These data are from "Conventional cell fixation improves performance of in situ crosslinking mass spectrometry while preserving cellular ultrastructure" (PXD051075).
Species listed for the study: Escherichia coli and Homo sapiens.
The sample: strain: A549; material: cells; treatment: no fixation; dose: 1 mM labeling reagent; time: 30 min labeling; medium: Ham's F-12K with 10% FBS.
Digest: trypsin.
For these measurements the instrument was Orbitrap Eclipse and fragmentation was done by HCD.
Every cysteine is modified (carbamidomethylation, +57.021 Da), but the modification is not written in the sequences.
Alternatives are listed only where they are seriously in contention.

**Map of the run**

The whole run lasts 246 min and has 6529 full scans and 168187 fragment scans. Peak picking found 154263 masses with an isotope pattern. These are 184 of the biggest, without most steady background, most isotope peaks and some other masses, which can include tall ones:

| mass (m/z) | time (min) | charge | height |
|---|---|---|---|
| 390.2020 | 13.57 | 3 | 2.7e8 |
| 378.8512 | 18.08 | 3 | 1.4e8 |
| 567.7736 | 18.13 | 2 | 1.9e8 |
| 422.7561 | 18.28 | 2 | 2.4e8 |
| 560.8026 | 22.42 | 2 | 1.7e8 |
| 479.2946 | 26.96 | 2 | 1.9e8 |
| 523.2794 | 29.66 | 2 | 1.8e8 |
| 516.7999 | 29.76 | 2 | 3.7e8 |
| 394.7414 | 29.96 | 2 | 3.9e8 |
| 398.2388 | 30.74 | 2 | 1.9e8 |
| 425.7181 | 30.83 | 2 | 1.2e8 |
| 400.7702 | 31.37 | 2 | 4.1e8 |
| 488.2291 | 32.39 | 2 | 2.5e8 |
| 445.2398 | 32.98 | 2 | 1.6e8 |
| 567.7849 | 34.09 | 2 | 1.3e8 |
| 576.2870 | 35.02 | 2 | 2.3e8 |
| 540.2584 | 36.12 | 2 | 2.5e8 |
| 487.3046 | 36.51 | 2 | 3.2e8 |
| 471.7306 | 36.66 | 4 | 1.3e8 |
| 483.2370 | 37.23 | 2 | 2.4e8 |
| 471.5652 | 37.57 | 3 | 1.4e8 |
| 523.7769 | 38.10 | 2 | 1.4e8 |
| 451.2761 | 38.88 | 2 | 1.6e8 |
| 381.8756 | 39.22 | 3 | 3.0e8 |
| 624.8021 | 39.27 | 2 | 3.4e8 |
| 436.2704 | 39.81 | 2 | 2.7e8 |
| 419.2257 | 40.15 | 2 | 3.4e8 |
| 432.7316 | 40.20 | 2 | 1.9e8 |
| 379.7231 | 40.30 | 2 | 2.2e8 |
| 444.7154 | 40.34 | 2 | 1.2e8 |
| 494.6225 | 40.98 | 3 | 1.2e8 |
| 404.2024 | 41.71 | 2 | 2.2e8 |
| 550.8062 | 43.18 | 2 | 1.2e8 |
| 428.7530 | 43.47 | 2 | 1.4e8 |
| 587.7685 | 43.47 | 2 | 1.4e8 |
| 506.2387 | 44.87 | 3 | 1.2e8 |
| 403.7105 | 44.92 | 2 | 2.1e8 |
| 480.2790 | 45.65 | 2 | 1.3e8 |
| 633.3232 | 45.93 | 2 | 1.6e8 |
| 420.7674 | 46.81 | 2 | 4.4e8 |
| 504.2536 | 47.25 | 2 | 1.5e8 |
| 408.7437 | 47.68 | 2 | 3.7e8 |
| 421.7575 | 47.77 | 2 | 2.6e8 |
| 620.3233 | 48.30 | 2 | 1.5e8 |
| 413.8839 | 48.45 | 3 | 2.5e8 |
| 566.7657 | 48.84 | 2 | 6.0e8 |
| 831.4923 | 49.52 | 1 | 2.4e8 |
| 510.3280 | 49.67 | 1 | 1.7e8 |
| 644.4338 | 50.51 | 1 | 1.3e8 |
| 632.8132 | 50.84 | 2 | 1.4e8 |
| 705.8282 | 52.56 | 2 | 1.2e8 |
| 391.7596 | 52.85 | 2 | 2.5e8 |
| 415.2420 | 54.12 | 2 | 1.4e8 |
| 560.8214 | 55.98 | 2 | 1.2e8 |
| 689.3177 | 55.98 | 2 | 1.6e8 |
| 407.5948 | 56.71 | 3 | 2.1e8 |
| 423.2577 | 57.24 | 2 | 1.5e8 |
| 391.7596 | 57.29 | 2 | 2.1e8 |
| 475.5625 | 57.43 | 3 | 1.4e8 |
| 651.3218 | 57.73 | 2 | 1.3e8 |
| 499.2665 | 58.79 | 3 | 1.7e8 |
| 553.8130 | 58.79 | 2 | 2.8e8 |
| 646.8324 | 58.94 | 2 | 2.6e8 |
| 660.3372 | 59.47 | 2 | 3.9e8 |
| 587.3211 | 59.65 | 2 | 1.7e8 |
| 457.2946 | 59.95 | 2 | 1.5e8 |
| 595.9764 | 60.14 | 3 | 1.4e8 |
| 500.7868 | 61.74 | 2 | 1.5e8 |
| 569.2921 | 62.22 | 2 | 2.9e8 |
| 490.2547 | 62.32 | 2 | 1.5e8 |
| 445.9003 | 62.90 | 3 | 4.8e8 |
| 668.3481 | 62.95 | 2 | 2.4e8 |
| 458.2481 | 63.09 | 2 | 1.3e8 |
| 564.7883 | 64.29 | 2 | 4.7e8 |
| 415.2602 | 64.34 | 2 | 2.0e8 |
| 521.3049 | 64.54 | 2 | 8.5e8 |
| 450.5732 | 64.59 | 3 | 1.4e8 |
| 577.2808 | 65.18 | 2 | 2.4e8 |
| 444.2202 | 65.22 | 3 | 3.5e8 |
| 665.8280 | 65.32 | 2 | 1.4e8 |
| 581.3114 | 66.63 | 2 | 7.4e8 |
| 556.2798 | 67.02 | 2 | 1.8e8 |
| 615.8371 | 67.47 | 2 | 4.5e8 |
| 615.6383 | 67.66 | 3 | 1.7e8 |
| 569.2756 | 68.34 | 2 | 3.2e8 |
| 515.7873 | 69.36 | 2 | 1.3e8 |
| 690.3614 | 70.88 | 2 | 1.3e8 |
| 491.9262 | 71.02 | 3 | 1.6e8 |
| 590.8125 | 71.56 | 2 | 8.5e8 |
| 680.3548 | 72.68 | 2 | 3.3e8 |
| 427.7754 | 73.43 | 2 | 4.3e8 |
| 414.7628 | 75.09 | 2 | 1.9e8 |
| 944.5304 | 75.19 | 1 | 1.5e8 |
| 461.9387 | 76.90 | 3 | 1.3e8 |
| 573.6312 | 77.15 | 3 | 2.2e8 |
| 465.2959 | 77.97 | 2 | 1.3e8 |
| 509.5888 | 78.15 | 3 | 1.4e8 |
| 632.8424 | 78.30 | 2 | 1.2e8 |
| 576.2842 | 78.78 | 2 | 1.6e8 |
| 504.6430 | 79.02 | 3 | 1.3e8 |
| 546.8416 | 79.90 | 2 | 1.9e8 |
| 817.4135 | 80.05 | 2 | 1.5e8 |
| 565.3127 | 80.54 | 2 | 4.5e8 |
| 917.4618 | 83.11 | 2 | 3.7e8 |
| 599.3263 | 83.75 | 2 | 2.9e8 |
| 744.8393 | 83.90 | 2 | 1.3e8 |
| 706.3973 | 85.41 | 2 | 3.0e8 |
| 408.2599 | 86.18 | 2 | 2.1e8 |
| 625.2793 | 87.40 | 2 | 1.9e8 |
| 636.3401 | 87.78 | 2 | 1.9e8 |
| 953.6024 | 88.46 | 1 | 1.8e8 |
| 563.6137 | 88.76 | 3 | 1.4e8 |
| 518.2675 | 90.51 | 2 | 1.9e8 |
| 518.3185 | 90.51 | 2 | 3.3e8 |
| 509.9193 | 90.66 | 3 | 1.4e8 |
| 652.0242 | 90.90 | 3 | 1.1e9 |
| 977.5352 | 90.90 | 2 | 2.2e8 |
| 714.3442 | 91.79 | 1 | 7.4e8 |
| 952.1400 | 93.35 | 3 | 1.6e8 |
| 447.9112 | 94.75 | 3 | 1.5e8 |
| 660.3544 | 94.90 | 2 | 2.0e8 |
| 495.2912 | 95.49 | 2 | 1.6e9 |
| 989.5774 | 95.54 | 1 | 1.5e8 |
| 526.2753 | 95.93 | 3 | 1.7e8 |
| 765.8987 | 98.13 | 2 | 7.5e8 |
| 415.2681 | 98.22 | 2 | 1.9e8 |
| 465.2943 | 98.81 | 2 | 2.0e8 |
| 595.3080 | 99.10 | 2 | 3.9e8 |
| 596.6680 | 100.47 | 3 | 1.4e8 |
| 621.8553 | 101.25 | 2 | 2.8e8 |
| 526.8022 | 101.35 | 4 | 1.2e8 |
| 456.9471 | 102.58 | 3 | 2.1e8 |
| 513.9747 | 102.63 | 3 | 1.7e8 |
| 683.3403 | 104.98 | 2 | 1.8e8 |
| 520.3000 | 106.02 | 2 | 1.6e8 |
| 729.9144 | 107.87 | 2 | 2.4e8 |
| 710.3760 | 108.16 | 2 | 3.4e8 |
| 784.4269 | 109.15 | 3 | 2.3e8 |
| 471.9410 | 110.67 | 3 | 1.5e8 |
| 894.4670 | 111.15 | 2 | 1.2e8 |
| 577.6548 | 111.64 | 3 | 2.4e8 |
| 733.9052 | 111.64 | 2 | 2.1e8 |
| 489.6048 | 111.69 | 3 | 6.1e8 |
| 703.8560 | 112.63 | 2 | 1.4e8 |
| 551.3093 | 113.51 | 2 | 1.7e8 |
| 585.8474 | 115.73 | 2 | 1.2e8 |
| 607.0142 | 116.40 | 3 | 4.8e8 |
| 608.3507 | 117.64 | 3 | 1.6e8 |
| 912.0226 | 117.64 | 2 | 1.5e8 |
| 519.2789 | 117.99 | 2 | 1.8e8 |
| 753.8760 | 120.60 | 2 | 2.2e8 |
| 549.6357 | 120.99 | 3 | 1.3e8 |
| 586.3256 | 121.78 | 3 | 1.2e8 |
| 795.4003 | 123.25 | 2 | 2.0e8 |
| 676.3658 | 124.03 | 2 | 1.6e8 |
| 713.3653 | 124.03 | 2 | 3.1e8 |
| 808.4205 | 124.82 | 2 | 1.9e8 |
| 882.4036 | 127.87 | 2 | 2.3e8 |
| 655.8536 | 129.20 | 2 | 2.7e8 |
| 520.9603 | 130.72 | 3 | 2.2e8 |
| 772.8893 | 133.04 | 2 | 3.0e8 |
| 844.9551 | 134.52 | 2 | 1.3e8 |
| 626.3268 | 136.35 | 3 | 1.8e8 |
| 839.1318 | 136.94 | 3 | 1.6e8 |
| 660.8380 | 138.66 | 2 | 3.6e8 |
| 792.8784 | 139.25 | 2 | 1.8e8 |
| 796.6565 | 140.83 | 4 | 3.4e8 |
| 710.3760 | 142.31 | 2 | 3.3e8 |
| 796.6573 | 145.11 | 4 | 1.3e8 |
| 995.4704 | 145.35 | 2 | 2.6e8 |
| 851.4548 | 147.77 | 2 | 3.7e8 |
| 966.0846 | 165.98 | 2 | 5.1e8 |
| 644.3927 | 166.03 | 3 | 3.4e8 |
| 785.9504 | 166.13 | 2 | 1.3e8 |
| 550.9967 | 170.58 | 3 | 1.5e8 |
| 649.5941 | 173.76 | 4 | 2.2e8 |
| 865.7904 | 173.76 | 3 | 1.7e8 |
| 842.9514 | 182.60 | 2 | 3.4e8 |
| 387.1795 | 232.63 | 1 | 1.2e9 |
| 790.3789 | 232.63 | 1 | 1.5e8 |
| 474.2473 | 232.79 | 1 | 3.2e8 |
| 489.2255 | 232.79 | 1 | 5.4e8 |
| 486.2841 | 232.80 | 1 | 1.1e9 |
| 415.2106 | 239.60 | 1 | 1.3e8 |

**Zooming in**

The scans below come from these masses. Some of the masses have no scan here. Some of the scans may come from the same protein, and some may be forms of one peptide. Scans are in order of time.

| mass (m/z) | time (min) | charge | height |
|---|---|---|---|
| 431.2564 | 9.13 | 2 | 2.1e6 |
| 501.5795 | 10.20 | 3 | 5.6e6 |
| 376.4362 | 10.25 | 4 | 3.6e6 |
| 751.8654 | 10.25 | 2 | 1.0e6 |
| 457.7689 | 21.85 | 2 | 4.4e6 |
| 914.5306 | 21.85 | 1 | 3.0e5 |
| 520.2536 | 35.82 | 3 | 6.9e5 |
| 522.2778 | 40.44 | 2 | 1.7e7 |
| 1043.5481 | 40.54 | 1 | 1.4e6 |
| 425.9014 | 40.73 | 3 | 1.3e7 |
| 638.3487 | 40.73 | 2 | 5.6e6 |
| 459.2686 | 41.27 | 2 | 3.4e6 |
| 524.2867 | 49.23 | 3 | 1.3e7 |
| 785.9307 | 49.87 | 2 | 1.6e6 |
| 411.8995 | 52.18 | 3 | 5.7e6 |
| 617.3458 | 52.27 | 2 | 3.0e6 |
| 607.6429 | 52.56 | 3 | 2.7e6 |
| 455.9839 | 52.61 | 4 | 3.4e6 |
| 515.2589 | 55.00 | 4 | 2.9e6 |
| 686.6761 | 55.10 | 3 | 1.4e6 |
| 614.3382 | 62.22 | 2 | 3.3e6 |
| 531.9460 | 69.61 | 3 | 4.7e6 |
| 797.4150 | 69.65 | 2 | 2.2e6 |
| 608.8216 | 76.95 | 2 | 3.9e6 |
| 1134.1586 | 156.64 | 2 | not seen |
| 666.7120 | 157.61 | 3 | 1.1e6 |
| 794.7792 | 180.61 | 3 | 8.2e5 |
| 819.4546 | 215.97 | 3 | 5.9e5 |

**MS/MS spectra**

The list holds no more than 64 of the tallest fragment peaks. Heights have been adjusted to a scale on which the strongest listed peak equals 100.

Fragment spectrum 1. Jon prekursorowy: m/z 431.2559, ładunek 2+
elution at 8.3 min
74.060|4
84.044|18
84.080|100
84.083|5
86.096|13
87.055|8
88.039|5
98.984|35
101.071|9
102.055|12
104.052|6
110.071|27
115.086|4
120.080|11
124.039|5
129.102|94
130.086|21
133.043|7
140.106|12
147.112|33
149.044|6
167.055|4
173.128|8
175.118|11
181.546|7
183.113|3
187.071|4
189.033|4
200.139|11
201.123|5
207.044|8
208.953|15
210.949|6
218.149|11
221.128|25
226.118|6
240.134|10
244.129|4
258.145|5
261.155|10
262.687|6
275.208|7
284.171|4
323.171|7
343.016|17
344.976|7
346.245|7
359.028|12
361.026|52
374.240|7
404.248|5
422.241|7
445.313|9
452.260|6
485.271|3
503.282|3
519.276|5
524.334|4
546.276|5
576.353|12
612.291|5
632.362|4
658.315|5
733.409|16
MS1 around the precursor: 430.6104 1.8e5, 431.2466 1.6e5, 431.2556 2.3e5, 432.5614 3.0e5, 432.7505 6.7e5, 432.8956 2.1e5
Peak labels: 147.112 y1, 218.149 y2, 404.248 y4, 519.276 y5, 632.362 y6, 733.409 y7, 129.102 y1-H2O, 130.086 y1-NH3, 200.139 y2-H2O, 201.123 y2-NH3, 74.060 T immonium, 84.080 K-NH3 immonium, 86.096 L/I immonium, 88.039 D immonium
Suggested sequence: KTLDSVAK (prob. 90%)

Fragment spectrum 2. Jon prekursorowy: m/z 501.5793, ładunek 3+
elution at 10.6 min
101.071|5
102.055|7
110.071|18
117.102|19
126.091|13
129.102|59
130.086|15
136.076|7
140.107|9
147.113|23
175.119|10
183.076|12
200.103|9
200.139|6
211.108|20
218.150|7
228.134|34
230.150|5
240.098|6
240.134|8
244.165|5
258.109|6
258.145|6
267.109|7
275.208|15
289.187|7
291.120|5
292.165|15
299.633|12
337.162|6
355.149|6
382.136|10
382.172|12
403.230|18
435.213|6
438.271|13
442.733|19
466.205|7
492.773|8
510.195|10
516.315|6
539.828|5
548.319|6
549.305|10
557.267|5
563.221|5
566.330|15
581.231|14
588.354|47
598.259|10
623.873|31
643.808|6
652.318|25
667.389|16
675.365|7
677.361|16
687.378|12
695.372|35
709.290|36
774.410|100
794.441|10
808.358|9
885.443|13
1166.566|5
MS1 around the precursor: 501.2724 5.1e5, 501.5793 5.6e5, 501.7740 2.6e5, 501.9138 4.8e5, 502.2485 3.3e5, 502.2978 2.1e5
Peak labels: 147.113 y1, 275.208 y2, 438.271 y3, 566.330 y4, 695.372 y5, 794.441 y6, 1166.566 y9, 652.318 y10++, 435.213 y10+++, 200.103 b2, 337.162 b3, 466.205 b4, 581.231 b5, 291.120 b5++, 709.290 b6, 355.149 b6++, 808.358 b7, 129.102 y1-H2O, 130.086 y1-NH3, 548.319 y4-H2O, 549.305 y4-NH3, 677.361 y5-H2O, 643.808 y10-NH3++, 183.076 b2-NH3, 563.221 b5-H2O, 382.136 internal HED, 510.195 internal QHED, 101.071 Q immonium, 102.055 E immonium, 110.071 H immonium, 136.076 Y immonium
Suggested sequence: AQHEDQVEQYKK (prob. 99%)
Probably co-isolated: VQSGNINAAK, charge 2, m/z 501.27; its peaks: 218.150 y2, 228.134 b2, 289.187 y3, 403.230 y4, 516.315 y5, 687.378 y7, 774.410 y8

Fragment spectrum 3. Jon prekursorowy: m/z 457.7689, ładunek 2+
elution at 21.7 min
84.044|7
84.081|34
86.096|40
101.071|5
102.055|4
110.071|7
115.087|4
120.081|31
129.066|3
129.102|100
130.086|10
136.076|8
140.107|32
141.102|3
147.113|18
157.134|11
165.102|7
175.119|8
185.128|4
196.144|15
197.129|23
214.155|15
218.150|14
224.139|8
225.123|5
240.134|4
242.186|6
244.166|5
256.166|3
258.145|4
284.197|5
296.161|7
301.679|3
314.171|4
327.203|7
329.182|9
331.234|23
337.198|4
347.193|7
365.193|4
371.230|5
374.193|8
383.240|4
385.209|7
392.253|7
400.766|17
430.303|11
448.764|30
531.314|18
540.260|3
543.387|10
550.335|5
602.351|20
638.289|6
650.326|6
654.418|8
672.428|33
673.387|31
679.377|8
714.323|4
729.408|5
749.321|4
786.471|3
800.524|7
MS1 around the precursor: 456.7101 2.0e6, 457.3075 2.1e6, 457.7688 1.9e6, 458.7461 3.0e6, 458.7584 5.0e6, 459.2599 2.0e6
Peak labels: 147.113 y1, 218.150 y2, 347.193 y3, 531.314 y4, 602.351 y5, 301.679 y5++, 673.387 y6, 337.198 y6++, 786.471 y7, 129.102 y1-H2O, 130.086 y1-NH3, 329.182 y3-H2O, 224.139 b2-H2O, 225.123 b2-NH3, 296.161 b3-NH3, 550.335 b5-H2O, 679.377 b6-H2O, 101.071 a1, 214.155 a2, 448.764 precursor-H2O++, 256.166 internal LAA, 327.203 internal AAK[+56.0262], 385.209 internal AK[+56.0262]E, 84.044 E-H2O immonium, 84.081 K-NH3 immonium, 86.096 L/I immonium, 102.055 E immonium
Suggested sequence: QLAAK[+56.0262]EAK (prob. 90%)

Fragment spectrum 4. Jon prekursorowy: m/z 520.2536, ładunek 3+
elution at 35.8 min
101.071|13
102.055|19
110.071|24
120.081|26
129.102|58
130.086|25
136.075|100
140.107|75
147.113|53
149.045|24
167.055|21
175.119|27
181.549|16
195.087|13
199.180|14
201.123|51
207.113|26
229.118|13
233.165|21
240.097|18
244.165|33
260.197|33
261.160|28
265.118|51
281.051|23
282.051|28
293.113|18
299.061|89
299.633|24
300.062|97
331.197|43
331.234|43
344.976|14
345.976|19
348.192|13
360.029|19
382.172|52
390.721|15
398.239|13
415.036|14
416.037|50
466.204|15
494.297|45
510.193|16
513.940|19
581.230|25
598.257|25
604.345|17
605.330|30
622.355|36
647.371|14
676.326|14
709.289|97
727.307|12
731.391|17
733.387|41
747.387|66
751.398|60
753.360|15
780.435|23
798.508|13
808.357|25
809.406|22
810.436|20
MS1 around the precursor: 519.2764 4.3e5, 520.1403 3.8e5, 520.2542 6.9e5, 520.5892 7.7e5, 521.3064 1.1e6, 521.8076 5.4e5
Relative to scan 2, this peptide measures about 56.02 Da heavier. The peaks in common include scan 2's b4, b5, b6, b7 and y1. Shifted by that mass: scan 2's y2 to 331.234, y3 to 494.297, y4 to 622.355, y5 to 751.398.
Peak labels: 147.113 y1, 331.234 y2, 494.297 y3, 622.355 y4, 751.398 y5, 466.204 b4, 581.230 b5, 709.289 b6, 808.357 b7, 129.102 y1-H2O, 130.086 y1-NH3, 604.345 y4-H2O, 605.330 y4-NH3, 733.387 y5-H2O, 510.193 internal QHED, 101.071 Q immonium, 102.055 E immonium, 110.071 H immonium, 136.075 Y immonium
Suggested sequence: AQHEDQVEQYK[+56.0262]K (prob. 90%)

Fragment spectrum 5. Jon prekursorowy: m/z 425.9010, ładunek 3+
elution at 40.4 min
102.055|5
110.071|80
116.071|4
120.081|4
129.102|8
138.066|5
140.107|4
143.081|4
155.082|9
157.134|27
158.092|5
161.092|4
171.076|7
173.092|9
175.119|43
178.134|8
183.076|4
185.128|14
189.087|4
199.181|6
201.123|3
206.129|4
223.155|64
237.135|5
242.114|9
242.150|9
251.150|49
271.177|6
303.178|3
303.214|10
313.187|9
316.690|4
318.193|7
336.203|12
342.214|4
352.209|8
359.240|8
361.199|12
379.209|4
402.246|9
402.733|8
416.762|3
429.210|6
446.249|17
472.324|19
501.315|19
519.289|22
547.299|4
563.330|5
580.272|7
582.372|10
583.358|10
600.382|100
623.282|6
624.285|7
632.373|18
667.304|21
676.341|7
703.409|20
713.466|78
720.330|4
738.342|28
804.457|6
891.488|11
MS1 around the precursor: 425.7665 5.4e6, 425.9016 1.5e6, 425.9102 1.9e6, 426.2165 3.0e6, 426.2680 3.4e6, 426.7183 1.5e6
Peak labels: 175.119 y1, 303.214 y2, 519.289 y4, 632.373 y5, 316.690 y5++, 703.409 y6, 352.209 y6++, 804.457 y7, 402.733 y7++, 891.488 y8, 446.249 y8++, 158.092 y1-NH3, 183.076 b2-H2O, 102.055 a1, 173.092 a2
Suggested sequence: EAALSTALSEKR (prob. 99%)
Probably co-isolated: HVVPNEVVVQR, charge 3, m/z 425.91; its peaks: 237.135 b2, 303.178 y2, 336.203 b3, 402.246 y3, 501.315 y4, 547.299 b5, 600.382 y5, 676.341 b6

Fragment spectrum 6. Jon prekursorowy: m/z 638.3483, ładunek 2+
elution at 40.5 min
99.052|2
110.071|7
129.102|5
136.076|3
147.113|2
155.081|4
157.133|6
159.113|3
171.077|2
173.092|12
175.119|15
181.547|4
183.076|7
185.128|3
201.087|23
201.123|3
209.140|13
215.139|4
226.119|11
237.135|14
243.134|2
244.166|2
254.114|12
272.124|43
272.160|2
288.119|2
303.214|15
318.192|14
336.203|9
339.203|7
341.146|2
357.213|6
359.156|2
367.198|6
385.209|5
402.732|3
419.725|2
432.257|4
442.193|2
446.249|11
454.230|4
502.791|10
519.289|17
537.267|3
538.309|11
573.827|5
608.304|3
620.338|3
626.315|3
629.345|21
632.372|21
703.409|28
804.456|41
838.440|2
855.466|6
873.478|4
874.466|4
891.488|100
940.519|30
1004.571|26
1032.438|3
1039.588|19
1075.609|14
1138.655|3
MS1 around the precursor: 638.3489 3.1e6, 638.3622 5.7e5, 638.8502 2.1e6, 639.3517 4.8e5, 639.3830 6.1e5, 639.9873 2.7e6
Same neutral mass as scan 5, at another charge and at about the same time. Shared peaks include scan 5's y2, y4, y5, y6, y7, y7++, y8 and y8++.
Peak labels: 175.119 y1, 303.214 y2, 432.257 y3, 519.289 y4, 632.372 y5, 703.409 y6, 804.456 y7, 402.732 y7++, 891.488 y8, 446.249 y8++, 1004.571 y9, 502.791 y9++, 1075.609 y10, 538.309 y10++, 573.827 y11++, 201.087 b2, 272.124 b3, 385.209 b4, 873.478 y8-H2O, 874.466 y8-NH3, 183.076 b2-H2O, 254.114 b3-H2O, 367.198 b4-H2O, 454.230 b5-H2O, 626.315 b7-H2O, 173.092 a2, 357.213 a4, 629.345 precursor-H2O++, 157.133 internal AL-CO, 185.128 internal AL, 201.123 internal LS, 272.160 internal ALS
Suggested sequence: EAALSTALSEKR (prob. 99%)
Probably co-isolated: HVVPNEVVVQR, charge 2, m/z 638.36; its peaks: 237.135 b2, 336.203 b3, 940.519 y8, 1039.588 y9, 1138.655 y10

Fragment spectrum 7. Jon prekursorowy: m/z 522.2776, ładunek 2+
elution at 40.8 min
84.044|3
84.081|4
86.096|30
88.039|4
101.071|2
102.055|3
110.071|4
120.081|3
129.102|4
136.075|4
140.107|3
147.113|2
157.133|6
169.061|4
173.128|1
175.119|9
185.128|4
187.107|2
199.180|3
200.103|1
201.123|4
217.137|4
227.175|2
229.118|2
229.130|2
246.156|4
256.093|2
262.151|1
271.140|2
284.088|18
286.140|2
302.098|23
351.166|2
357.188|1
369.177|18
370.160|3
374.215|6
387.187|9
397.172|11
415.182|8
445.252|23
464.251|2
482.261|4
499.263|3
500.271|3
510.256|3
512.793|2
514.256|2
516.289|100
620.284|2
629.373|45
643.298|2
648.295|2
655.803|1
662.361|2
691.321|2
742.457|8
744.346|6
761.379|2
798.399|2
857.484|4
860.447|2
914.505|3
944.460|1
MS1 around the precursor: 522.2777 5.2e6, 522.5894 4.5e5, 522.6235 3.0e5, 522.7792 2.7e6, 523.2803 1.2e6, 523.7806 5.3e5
Peak labels: 175.119 y1, 246.156 y2, 374.215 y3, 445.252 y4, 516.289 y5, 629.373 y6, 742.457 y7, 857.484 y8, 914.505 y9, 302.098 b3, 415.182 b4, 798.399 b8, 229.130 y2-NH3, 357.188 y3-NH3, 499.263 y5-NH3, 169.061 b2-H2O, 284.088 b3-H2O, 397.172 b4-H2O, 510.256 b5-H2O, 102.055 a1, 387.187 a4, 157.133 internal IA-CO, 185.128 internal IA, 199.180 internal LI-CO, 200.103 internal AQ, 201.123 internal DL-CO, 227.175 internal LI, 229.118 internal DL, 271.140 internal AAQ, 286.140 internal GDL, 84.044 E-H2O immonium, 86.096 L/I immonium, 88.039 D immonium, 101.071 Q immonium
Suggested sequence: EGDLIAAQAR (prob. 99%)
Probably co-isolated: VSITEAMHR, charge 2, m/z 522.27; its peaks: 187.107 b2, 514.256 y4, 643.298 y5, 744.346 y6, 944.460 y8

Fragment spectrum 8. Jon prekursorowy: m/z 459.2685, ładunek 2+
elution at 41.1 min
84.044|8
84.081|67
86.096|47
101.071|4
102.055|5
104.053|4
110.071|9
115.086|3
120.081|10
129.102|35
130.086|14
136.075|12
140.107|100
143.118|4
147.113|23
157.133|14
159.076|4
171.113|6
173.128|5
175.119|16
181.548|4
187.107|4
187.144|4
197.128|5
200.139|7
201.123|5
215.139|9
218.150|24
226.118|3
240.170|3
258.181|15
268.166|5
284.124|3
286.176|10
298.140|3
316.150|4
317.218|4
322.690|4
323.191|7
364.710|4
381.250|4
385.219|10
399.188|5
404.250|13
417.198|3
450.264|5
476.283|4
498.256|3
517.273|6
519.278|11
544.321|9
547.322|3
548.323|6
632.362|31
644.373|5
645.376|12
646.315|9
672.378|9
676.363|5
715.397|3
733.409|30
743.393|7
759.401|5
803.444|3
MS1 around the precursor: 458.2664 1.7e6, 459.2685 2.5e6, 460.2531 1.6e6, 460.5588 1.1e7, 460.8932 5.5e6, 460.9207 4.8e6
Compared with scan 1, this peptide measures about 56.03 Da heavier. The peaks in common include scan 1's y1, y2, y4, y5, y6 and y7.
Peak labels: 147.113 y1, 218.150 y2, 317.218 y3, 404.250 y4, 519.278 y5, 632.362 y6, 733.409 y7, 286.176 b2, 129.102 y1-H2O, 130.086 y1-NH3, 200.139 y2-H2O, 201.123 y2-NH3, 715.397 y7-H2O, 268.166 b2-H2O, 381.250 b3-H2O, 157.133 a1, 258.181 a2, 450.264 precursor-H2O++, 298.140 internal LDS-H2O, 316.150 internal LDS, 417.198 internal TLDS, 84.081 K-NH3 immonium, 86.096 L/I immonium
Suggested sequence: K[+56.0262]TLDSVAK (prob. 85%); else [+56.0262]-KTLDSVAK (prob. 5%)
The fragments leave the site open.

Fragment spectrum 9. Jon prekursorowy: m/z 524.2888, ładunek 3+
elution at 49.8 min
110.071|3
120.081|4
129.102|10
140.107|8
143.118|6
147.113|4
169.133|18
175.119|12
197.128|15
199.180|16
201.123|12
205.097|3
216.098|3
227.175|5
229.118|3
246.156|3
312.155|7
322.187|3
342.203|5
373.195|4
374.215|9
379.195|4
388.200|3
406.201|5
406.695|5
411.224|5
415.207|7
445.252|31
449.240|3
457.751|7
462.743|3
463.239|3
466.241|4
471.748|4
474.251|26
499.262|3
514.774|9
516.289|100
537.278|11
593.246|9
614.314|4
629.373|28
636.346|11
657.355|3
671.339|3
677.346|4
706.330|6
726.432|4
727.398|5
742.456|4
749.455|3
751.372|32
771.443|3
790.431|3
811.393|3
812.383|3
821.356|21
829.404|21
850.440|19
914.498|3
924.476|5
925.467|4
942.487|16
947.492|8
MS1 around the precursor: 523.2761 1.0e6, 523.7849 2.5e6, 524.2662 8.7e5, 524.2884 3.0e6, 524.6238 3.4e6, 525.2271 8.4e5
Compared with scan 7, this peptide measures about 527.30 Da heavier. The peaks in common include scan 7's y1, y2, y3, y4, y5, y6, y7 and y9. Moved by the same mass: that scan's b3 to 829.404 (b7 here), b4 to 942.487 (b8 here).
Peak labels: 175.119 y1, 246.156 y2, 374.215 y3, 445.252 y4, 516.289 y5, 629.373 y6, 742.456 y7, 914.498 y9, 457.751 y9++, 216.098 b2, 657.355 b5, 829.404 b7, 415.207 b7++, 942.487 b8, 471.748 b8++, 499.262 y5-NH3, 449.240 y9-NH3++, 811.393 b7-H2O, 812.383 b7-NH3, 406.201 b7-H2O++, 406.695 b7-NH3++, 924.476 b8-H2O, 925.467 b8-NH3, 462.743 b8-H2O++, 463.239 b8-NH3++, 199.180 internal LI-CO, 201.123 internal DL-CO, 227.175 internal LI, 229.118 internal DL, 342.203 internal DLI
Suggested sequence: NTK[+56.0262]KEGDLIAAQAR (prob. 50%); else NTKK[+56.0262]EGDLIAAQAR (prob. 40%)
The fragments leave the site open.

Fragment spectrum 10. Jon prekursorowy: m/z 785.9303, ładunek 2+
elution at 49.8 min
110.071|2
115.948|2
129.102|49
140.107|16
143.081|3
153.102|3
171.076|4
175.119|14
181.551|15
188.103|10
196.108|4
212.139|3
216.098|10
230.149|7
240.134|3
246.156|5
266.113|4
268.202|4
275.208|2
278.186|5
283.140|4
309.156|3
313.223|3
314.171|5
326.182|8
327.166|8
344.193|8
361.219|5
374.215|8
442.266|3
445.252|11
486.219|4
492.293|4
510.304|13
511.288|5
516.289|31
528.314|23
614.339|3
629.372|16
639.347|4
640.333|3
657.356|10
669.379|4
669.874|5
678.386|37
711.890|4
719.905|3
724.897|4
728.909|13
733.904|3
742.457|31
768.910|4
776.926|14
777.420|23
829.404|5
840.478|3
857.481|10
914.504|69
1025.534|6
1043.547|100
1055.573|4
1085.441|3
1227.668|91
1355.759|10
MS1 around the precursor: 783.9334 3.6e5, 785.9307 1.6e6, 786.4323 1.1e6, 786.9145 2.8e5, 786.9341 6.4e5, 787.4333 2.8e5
Against scan 7, the neutral mass is about 527.31 Da heavier. The peaks in common include that scan's y2, y3, y4, y5, y6, y7, y8 and y9. Shifted by that mass: that scan's b3 to 829.404 (b7 here).
Peak labels: 175.119 y1, 246.156 y2, 374.215 y3, 445.252 y4, 516.289 y5, 629.372 y6, 742.457 y7, 857.481 y8, 914.504 y9, 1043.547 y10, 1227.668 y11, 614.339 y11++, 1355.759 y12, 678.386 y12++, 728.909 y13++, 216.098 b2, 344.193 b3, 528.314 b4, 657.356 b5, 829.404 b7, 1055.573 b9, 1025.534 y10-H2O, 669.379 y12-H2O++, 669.874 y12-NH3++, 719.905 y13-H2O++, 326.182 b3-H2O, 327.166 b3-NH3, 510.304 b4-H2O, 511.288 b4-NH3, 639.347 b5-H2O, 640.333 b5-NH3, 188.103 a2, 776.926 precursor-H2O++, 777.420 precursor-NH3++, 143.081 internal AA, 212.139 internal TK-H2O, 230.149 internal TK, 313.223 internal KK[+56.0262], 314.171 internal K[+56.0262]E, 442.266 internal KK[+56.0262]E, 486.219 internal K[+56.0262]EGD
Suggested sequence: NTKK[+56.0262]EGDLIAAQAR (prob. 90%)

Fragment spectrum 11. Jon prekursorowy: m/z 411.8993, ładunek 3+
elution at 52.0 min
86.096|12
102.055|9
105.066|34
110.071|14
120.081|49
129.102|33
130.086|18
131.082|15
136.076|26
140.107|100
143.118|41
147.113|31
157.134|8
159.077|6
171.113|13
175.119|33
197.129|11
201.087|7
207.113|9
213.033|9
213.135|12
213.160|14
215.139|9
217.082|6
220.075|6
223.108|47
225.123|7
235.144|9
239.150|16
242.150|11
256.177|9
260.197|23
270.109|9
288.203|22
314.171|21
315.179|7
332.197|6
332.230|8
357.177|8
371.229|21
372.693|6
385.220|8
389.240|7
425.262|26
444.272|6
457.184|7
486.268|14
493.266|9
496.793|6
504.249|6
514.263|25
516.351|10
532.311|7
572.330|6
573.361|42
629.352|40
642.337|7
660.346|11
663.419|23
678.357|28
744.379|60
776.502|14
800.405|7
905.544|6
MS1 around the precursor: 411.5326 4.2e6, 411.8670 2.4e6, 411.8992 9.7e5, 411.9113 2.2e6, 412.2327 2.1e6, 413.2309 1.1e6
Peak labels: 147.113 y1, 260.197 y2, 389.240 y3, 573.361 y4, 256.177 b2, 385.220 b3, 514.263 b4, 129.102 y1-H2O, 130.086 y1-NH3, 371.229 y3-H2O, 239.150 b2-NH3, 120.081 b2-NH3++, 486.268 a4, 86.096 L/I immonium, 102.055 E immonium
Suggested sequence: VREEFK[+56.0262]ELK (prob. 90%)

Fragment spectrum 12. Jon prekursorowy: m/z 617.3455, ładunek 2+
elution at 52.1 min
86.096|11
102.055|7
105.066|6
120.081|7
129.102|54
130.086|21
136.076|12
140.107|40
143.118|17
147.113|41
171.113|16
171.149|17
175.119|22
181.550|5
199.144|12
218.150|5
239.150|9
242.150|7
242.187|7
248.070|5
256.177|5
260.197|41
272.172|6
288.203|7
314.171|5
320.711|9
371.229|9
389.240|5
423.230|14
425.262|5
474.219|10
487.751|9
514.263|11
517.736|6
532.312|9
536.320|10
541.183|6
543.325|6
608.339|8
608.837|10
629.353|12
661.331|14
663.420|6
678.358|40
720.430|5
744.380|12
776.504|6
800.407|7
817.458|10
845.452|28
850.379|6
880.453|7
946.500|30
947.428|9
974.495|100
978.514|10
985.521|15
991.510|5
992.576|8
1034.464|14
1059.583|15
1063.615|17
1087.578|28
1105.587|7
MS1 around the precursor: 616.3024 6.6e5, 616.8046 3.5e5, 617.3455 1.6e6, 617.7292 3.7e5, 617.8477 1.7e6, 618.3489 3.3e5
The same neutral mass as scan 11, in a different charge state and at about the same time. The peaks in common include that scan's b2, b4, y1, y2 and y3.
Peak labels: 147.113 y1, 260.197 y2, 389.240 y3, 720.430 y5, 978.514 y7, 256.177 b2, 514.263 b4, 661.331 b5, 845.452 b6, 423.230 b6++, 974.495 b7, 487.751 b7++, 1087.578 b8, 129.102 y1-H2O, 130.086 y1-NH3, 242.187 y2-H2O, 371.229 y3-H2O, 239.150 b2-NH3, 817.458 a6, 946.500 a7, 1059.583 a8, 608.339 precursor-H2O++, 608.837 precursor-NH3++, 314.171 internal K[+56.0262]E, 86.096 L/I immonium, 102.055 E immonium, 120.081 F immonium
Suggested sequence: VREEFK[+56.0262]ELK (prob. 90%)

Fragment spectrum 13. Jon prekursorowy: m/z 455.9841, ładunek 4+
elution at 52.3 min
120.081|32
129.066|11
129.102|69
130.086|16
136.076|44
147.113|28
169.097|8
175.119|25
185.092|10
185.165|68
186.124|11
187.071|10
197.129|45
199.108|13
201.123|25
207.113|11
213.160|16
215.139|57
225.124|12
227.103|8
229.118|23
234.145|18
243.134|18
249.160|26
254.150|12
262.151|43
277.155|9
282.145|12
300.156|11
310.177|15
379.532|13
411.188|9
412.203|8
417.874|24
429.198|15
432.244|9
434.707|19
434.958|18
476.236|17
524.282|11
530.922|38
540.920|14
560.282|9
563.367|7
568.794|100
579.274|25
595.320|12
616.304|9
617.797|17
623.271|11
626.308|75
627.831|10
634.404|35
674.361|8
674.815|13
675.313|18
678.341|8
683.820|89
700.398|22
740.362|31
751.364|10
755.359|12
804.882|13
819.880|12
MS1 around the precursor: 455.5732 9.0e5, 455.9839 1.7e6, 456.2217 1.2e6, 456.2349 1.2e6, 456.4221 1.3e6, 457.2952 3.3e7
Peak labels: 175.119 y1, 262.151 y2, 412.203 y6++, 476.236 y7++, 568.794 y9++, 379.532 y9+++, 626.308 y10++, 417.874 y10+++, 683.820 y11++, 740.362 y12++, 804.882 y13++, 213.160 b2, 560.282 y9-NH3++, 617.797 y10-NH3++, 674.815 y11-H2O++, 675.313 y11-NH3++, 185.165 a2, 186.124 internal GK, 201.123 internal VE-CO, 215.139 internal EI-CO, 225.124 internal EI-H2O, 229.118 internal VE, 243.134 internal EI, 120.081 F immonium
Suggested sequence: LVEIDN[+0.9840]GKQREFESR (prob. 99%)

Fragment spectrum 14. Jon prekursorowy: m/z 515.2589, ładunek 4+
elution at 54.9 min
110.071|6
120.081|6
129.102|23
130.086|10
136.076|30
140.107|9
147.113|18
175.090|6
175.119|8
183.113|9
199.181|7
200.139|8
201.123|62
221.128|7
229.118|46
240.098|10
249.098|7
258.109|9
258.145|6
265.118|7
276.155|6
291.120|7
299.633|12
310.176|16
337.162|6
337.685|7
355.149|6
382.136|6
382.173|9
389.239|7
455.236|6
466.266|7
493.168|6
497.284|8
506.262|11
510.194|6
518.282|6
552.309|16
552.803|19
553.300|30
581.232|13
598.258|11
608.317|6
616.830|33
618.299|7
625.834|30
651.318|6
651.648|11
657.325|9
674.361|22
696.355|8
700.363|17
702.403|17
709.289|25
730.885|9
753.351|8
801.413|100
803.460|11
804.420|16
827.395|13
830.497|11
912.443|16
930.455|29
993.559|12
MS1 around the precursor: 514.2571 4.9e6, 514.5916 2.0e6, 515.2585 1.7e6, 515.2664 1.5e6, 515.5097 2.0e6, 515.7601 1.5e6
Relative to scan 4, this peptide measures about 499.27 Da heavier. Recurring here: scan 4's b5, b6 and y1. Moved by the same mass: scan 4's y2 to 830.497 (y6 here), y3 to 993.559 (y7 here).
Peak labels: 147.113 y1, 276.155 y2, 389.239 y3, 518.282 y4, 702.403 y5, 830.497 y6, 993.559 y7, 497.284 y7++, 625.834 y9++, 337.162 b3, 581.232 b5, 291.120 b5++, 709.289 b6, 355.149 b6++, 129.102 y1-H2O, 130.086 y1-NH3, 258.145 y2-H2O, 552.309 y8-H2O++, 552.803 y8-NH3++, 616.830 y9-H2O++, 730.885 y11-NH3++, 382.136 internal HED, 510.194 internal QHED, 110.071 H immonium, 136.076 Y immonium
Suggested sequence: AQHEDQVEQYKK[+56.0262]ELEK (prob. 90%)

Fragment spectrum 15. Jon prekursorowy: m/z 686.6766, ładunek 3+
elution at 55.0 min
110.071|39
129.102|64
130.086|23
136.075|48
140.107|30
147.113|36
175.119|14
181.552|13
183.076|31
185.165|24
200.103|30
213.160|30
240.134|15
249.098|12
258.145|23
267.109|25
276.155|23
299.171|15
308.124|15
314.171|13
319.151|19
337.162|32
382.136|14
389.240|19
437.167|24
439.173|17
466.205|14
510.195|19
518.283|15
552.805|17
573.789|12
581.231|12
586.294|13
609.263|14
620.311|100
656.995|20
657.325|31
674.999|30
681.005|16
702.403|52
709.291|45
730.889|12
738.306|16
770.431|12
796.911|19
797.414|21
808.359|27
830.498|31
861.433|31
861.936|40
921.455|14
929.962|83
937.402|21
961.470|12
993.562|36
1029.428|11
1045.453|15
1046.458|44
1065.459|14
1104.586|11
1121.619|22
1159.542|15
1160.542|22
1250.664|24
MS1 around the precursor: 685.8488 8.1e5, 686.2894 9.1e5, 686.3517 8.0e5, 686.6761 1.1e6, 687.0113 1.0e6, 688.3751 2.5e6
Same neutral mass as scan 14, in a different charge state and at about the same time. Recurring here: that scan's b6, y1, y2, y3, y4, y5, y6 and y7.
Peak labels: 147.113 y1, 276.155 y2, 389.240 y3, 518.283 y4, 702.403 y5, 830.498 y6, 993.562 y7, 1121.619 y8, 1250.664 y9, 796.911 y12++, 861.433 y13++, 929.962 y14++, 620.311 y14+++, 200.103 b2, 337.162 b3, 466.205 b4, 581.231 b5, 709.291 b6, 808.359 b7, 937.402 b8, 1065.459 b9, 129.102 y1-H2O, 130.086 y1-NH3, 258.145 y2-H2O, 1104.586 y8-NH3, 552.805 y8-NH3++, 730.889 y11-NH3++, 921.455 y14-NH3++, 183.076 b2-NH3, 319.151 b3-H2O, 681.005 precursor-NH3+++, 249.098 internal HE-H2O, 267.109 internal HE, 314.171 internal K[+56.0262]E, 382.136 internal HED, 510.195 internal QHED, 110.071 H immonium, 136.075 Y immonium, 797.414 y12++ M+1, 861.936 y13++ M+1
Suggested sequence: AQHEDQVEQYKK[+56.0262]ELEK (prob. 90%)

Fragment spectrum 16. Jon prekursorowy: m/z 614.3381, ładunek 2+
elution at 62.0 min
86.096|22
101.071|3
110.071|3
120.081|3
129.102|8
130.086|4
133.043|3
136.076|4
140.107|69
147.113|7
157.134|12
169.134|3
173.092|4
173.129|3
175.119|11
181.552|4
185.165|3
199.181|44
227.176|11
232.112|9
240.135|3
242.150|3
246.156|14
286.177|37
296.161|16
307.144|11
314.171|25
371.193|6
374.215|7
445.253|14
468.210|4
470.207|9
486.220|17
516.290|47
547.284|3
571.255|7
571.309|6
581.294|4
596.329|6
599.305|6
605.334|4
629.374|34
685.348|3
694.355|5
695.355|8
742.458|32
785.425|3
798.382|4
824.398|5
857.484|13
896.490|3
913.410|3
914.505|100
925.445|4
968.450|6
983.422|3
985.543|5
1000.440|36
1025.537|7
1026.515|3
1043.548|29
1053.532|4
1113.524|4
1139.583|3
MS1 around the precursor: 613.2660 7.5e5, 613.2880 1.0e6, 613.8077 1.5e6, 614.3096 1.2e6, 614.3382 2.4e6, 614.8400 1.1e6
Against scan 10, the neutral mass is about 343.18 Da lighter. Recurring here: that scan's y3, y4, y5, y6, y7, y8, y9 and y10. Moved by the same mass: that scan's b5 to 314.171 (b2 here), b7 to 486.220 (b4 here).
Peak labels: 175.119 y1, 246.156 y2, 374.215 y3, 445.253 y4, 516.290 y5, 629.374 y6, 742.458 y7, 857.484 y8, 914.505 y9, 1043.548 y10, 314.171 b2, 371.193 b3, 486.220 b4, 599.305 b5, 896.490 y9-H2O, 1025.537 y10-H2O, 1026.515 y10-NH3, 296.161 b2-H2O, 468.210 b4-H2O, 581.294 b5-H2O, 695.355 b6-NH3, 157.134 a1, 286.177 a2, 571.309 a5, 605.334 precursor-H2O++, 199.181 internal LI-CO, 227.176 internal LI, 86.096 L/I immonium, 101.071 Q immonium
Suggested sequence: K[+56.0262]EGDLIAAQAR (prob. 90%)

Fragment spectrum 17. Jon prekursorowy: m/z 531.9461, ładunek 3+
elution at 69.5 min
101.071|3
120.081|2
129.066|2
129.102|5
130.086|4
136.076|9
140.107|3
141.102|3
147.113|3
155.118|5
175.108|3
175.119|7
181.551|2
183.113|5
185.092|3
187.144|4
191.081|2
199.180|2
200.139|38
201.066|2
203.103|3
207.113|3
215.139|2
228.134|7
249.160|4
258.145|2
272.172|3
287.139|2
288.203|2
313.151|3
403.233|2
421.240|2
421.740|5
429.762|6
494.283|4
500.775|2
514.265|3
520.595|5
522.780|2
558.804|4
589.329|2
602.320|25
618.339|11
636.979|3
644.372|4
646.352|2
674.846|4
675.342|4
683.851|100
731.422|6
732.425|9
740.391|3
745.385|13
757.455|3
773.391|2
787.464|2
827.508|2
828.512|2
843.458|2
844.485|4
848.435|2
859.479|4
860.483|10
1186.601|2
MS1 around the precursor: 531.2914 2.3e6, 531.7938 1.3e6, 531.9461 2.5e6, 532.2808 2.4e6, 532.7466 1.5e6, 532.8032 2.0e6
Peak labels: 175.119 y1, 589.329 y4, 429.762 y6++, 494.283 y7++, 558.804 y8++, 602.320 y9++, 683.851 y10++, 740.391 y11++, 228.134 b2, 1186.601 y9-NH3, 674.846 y10-H2O++, 675.342 y10-NH3++, 200.139 a2, 136.076 Y immonium
Suggested sequence: NIYSEELRETK[+56.0262]R (prob. 85%)

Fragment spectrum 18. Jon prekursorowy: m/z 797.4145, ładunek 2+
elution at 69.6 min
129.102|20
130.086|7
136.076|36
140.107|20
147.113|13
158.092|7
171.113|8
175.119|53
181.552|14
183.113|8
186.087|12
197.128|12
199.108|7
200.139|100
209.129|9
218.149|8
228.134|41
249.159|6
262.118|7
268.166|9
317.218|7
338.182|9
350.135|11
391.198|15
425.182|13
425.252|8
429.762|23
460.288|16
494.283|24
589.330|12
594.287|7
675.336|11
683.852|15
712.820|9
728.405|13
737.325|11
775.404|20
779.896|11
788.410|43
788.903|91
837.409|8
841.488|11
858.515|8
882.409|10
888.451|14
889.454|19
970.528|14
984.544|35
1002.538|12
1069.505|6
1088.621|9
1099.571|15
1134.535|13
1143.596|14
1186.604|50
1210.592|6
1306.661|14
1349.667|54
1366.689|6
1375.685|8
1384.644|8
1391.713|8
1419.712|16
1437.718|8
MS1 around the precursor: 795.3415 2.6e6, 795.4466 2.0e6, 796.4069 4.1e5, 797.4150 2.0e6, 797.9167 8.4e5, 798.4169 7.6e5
The same neutral mass as scan 17, in a different charge state and at about the same time. Shared peaks include that scan's b2, y1, y4, y6++, y7++ and y10++.
Peak labels: 175.119 y1, 460.288 y3, 589.330 y4, 858.515 y6, 429.762 y6++, 494.283 y7++, 1366.689 y10, 683.852 y10++, 228.134 b2, 391.198 b3, 1134.535 b9, 1419.712 b11, 158.092 y1-NH3, 728.405 y5-NH3, 841.488 y6-NH3, 970.528 y7-NH3, 1099.571 y8-NH3, 1186.604 y9-NH3, 1349.667 y10-NH3, 675.336 y10-NH3++, 200.139 a2, 1391.713 a11, 788.410 precursor-H2O++, 788.903 precursor-NH3++, 136.076 Y immonium
Suggested sequence: NIYSEELRETK[+56.0262]R (prob. 90%)

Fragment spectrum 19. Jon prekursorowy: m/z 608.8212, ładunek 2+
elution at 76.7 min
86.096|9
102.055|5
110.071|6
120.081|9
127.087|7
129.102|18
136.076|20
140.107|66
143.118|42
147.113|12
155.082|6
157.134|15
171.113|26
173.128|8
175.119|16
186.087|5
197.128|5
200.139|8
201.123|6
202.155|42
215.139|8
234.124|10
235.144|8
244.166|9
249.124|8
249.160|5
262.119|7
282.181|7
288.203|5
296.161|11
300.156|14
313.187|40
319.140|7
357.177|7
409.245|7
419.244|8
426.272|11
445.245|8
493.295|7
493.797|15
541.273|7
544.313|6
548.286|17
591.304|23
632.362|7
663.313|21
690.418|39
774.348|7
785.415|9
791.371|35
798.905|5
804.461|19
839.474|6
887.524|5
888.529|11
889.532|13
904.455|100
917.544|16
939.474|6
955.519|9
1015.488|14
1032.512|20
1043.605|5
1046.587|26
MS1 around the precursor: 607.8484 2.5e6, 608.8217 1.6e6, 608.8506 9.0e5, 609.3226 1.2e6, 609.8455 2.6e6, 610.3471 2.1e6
Peak labels: 175.119 y1, 288.203 y2, 419.244 y3, 548.286 y4, 663.313 y5, 791.371 y6, 904.455 y7, 1032.512 y8, 313.187 b2, 426.272 b3, 774.348 y6-NH3, 1015.488 y8-NH3, 296.161 b2-NH3, 409.245 b3-NH3, 157.134 a1, 357.177 internal LQD, 86.096 L/I immonium, 102.055 E immonium
Suggested sequence: K[+56.0262]QLQDEMLR (prob. 85%)

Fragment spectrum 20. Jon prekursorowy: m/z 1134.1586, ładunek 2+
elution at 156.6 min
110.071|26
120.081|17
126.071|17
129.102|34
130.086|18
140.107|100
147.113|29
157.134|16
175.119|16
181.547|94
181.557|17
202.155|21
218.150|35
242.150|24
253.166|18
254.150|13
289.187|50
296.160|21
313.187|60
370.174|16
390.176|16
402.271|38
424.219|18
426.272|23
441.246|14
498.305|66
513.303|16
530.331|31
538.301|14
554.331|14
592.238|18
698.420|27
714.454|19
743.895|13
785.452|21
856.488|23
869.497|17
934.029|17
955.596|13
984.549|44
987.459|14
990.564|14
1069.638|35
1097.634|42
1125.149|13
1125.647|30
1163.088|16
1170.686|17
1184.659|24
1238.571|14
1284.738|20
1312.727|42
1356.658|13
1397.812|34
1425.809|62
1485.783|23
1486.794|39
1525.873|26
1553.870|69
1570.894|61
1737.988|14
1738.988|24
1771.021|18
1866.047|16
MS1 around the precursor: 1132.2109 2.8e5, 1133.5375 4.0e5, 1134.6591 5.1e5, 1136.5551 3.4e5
Peak labels: 147.113 y1, 218.150 y2, 289.187 y3, 402.271 y4, 530.331 y5, 714.454 y6, 955.596 y8, 1170.686 y10, 498.305 b4, 698.420 b6, 785.452 b7, 856.488 b8, 984.549 b9, 1097.634 b10, 1184.659 b11, 1312.727 b12, 1425.809 b13, 1553.870 b14, 1737.988 b15, 869.497 b15++, 1866.047 b16, 129.102 y1-H2O, 130.086 y1-NH3, 513.303 y5-NH3, 990.564 y18-H2O++, 253.166 b2-NH3, 1069.638 a10, 1397.812 a13, 1525.873 a14, 1125.149 precursor-H2O++, 1125.647 precursor-NH3++, 242.150 internal QL, 313.187 internal QK[+56.0262], 426.272 internal LQK[+56.0262], 441.246 internal QK[+56.0262]Q, 554.331 internal QLQK[+56.0262], 1738.988 b15 M+1
Suggested sequence: IRIDSLSAQLSQLQK[+56.0262]QLAAK (prob. 90%)

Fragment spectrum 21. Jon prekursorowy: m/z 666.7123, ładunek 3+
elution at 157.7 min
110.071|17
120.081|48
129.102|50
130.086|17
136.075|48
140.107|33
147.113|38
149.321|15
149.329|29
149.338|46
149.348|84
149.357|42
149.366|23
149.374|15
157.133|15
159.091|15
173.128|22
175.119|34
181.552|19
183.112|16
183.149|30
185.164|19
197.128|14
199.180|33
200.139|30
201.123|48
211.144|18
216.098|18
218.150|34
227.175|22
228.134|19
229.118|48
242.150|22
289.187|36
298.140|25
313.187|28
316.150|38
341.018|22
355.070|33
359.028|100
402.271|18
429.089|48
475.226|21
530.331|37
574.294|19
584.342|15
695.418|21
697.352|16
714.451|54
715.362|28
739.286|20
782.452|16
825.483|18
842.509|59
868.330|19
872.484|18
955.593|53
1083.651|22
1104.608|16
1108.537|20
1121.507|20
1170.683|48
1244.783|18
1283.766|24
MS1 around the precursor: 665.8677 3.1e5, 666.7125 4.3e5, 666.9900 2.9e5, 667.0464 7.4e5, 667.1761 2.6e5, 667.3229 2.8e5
Against scan 20, the neutral mass is about 269.19 Da lighter. The peaks in common include that scan's y1, y2, y3, y4, y5, y6, y8 and y10. Shifted by that mass: that scan's b4 to 229.118 (b2 here), b9 to 715.362 (b7 here).
Peak labels: 147.113 y1, 218.150 y2, 289.187 y3, 402.271 y4, 530.331 y5, 714.451 y6, 842.509 y7, 955.593 y8, 1083.651 y9, 1170.683 y10, 1283.766 y11, 229.118 b2, 316.150 b3, 715.362 b7, 129.102 y1-H2O, 130.086 y1-NH3, 200.139 y2-H2O, 825.483 y7-NH3, 298.140 b3-H2O, 697.352 b7-H2O, 201.123 a2, 313.187 internal AQL
Suggested sequence: IDSLSAQLSQLQK[+56.0262]QLAAK (prob. 90%)

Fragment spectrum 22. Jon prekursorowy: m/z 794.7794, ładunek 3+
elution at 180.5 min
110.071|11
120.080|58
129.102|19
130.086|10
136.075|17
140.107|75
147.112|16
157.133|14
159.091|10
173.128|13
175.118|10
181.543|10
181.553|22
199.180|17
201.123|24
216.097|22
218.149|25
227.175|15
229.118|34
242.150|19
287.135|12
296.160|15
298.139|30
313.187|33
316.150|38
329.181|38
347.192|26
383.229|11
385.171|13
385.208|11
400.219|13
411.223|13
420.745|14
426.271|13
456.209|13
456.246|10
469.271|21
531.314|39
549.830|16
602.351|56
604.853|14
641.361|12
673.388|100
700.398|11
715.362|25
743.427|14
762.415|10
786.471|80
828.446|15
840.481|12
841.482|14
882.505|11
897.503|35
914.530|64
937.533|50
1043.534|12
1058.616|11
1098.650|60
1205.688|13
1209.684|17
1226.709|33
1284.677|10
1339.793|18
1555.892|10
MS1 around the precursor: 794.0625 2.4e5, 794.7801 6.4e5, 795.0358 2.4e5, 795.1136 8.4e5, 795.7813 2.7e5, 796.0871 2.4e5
Against scan 21, this peptide measures about 384.20 Da heavier. Shared peaks include that scan's b2, b3, b7, y1 and y2. Moved by the same mass: that scan's y3 to 673.388 (y6 here), y4 to 786.471 (y7 here), y5 to 914.530 (y8 here), y6 to 1098.650 (y9 here), y7 to 1226.709 (y10 here).
Peak labels: 147.112 y1, 218.149 y2, 347.192 y3, 531.314 y4, 602.351 y5, 673.388 y6, 786.471 y7, 914.530 y8, 1098.650 y9, 549.830 y9++, 1226.709 y10, 1339.793 y11, 229.118 b2, 316.150 b3, 715.362 b7, 828.446 b8, 1043.534 b10, 1284.677 b12, 129.102 y1-H2O, 130.086 y1-NH3, 329.181 y3-H2O, 897.503 y8-NH3, 1209.684 y10-NH3, 604.853 y10-H2O++, 298.139 b3-H2O, 411.223 b4-H2O, 201.123 a2, 216.097 internal SQ, 242.150 internal QL, 287.135 internal SAQ, 313.187 internal QK[+56.0262], 385.208 internal AK[+56.0262]E, 400.219 internal LSAQ, 426.271 internal LQK[+56.0262], 456.246 internal AAK[+56.0262]E
Suggested sequence: IDSLSAQLSQLQK[+56.0262]QLAAK[+56.0262]EAK (prob. 90%)

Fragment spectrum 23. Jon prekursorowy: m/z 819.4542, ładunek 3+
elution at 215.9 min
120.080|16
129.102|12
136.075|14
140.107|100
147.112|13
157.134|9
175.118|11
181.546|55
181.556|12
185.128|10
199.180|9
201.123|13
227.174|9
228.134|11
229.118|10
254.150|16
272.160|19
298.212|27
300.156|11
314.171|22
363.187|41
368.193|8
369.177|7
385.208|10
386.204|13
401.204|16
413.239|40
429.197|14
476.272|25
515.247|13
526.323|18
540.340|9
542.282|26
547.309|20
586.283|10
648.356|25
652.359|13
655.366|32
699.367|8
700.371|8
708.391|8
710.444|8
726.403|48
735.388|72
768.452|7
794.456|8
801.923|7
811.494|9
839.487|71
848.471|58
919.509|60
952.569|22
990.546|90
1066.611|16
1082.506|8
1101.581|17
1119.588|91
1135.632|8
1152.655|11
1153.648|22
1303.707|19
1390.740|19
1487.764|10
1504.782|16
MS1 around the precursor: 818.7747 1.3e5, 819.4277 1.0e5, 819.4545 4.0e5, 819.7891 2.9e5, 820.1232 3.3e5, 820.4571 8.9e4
Peak labels: 147.112 y1, 363.187 y3, 476.272 y4, 547.309 y5, 648.356 y6, 735.388 y7, 848.471 y8, 919.509 y9, 990.546 y10, 1119.588 y11, 1303.707 y12, 652.359 y12++, 1390.740 y13, 1504.782 y14, 298.212 b2, 413.239 b3, 526.323 b4, 655.366 b5, 726.403 b6, 839.487 b7, 952.569 b8, 1066.611 b9, 1153.648 b10, 129.102 y1-H2O, 1101.581 y11-H2O, 1487.764 y14-NH3, 708.391 b6-H2O, 1135.632 b10-H2O, 811.494 a7, 157.134 internal AL-CO, 185.128 internal AL, 199.180 internal LL-CO, 201.123 internal LS, 227.174 internal LL, 228.134 internal LN, 229.118 internal DL, 254.150 internal SK[+56.0262]-H2O, 272.160 internal SK[+56.0262], 300.156 internal K[+56.0262]D, 314.171 internal K[+56.0262]E, 368.193 internal NSK[+56.0262]-H2O, 385.208 internal K[+56.0262]EA, 386.204 internal NSK[+56.0262], 401.204 internal SK[+56.0262]E, 429.197 internal DLEA, 515.247 internal NSK[+56.0262]E, 542.282 internal K[+56.0262]DLE
Suggested sequence: LK[+56.0262]DLEALLNSK[+56.0262]EAALSTALSEK (prob. 90%)

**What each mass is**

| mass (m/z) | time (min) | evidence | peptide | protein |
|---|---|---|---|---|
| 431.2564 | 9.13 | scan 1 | KTLDSVAK | LMNA |
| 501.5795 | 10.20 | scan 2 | AQHEDQVEQYKK | LMNA |
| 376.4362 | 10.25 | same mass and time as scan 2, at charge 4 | AQHEDQVEQYKK | LMNA |
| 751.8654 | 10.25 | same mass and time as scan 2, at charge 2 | AQHEDQVEQYKK | LMNA |
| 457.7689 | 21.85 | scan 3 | QLAAK[+56.0262]EAK | LMNA |
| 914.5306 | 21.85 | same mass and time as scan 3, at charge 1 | QLAAK[+56.0262]EAK | LMNA |
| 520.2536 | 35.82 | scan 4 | AQHEDQVEQYK[+56.0262]K | LMNA |
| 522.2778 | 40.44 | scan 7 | EGDLIAAQAR | LMNA |
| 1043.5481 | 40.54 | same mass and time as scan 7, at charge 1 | EGDLIAAQAR | LMNA |
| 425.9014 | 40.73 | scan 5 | EAALSTALSEKR | LMNA |
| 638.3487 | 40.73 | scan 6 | EAALSTALSEKR | LMNA |
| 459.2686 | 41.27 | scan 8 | K[+56.0262]TLDSVAK (site uncertain) | LMNA |
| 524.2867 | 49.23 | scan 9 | NTK[+56.0262]KEGDLIAAQAR (site uncertain) | LMNA |
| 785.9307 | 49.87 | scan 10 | NTKK[+56.0262]EGDLIAAQAR | LMNA |
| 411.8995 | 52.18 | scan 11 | VREEFK[+56.0262]ELK | LMNA |
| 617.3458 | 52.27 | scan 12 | VREEFK[+56.0262]ELK | LMNA |
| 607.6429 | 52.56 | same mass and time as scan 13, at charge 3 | LVEIDN[+0.9840]GKQREFESR | LMNA |
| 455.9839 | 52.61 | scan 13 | LVEIDN[+0.9840]GKQREFESR | LMNA |
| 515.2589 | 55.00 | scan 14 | AQHEDQVEQYKK[+56.0262]ELEK | LMNA |
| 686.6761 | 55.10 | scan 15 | AQHEDQVEQYKK[+56.0262]ELEK | LMNA |
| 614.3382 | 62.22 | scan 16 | K[+56.0262]EGDLIAAQAR | LMNA |
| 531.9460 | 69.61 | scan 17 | NIYSEELRETK[+56.0262]R | LMNA |
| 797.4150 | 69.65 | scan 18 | NIYSEELRETK[+56.0262]R | LMNA |
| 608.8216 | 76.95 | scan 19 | K[+56.0262]QLQDEMLR | LMNA |
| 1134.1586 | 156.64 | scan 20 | IRIDSLSAQLSQLQK[+56.0262]QLAAK | LMNA |
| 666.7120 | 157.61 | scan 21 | IDSLSAQLSQLQK[+56.0262]QLAAK | LMNA |
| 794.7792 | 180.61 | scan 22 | IDSLSAQLSQLQK[+56.0262]QLAAK[+56.0262]EAK | LMNA |
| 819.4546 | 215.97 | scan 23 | LK[+56.0262]DLEALLNSK[+56.0262]EAALSTALSEK | LMNA |

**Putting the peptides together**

- Scans 1, 2, 3, 4, 5, 6, 7, 8, 9, 10, 11, 12, 13, 14, 15, 16, 17, 18, 19, 20, 21, 22 and 23: 16 peptides of Prelamin-A/C (LMNA, P02545). These scans cover residues 90-97, 109-117, 120-156, 181-189, 209-220, 226-240, 250-265 and 297-319 of its 664 residues.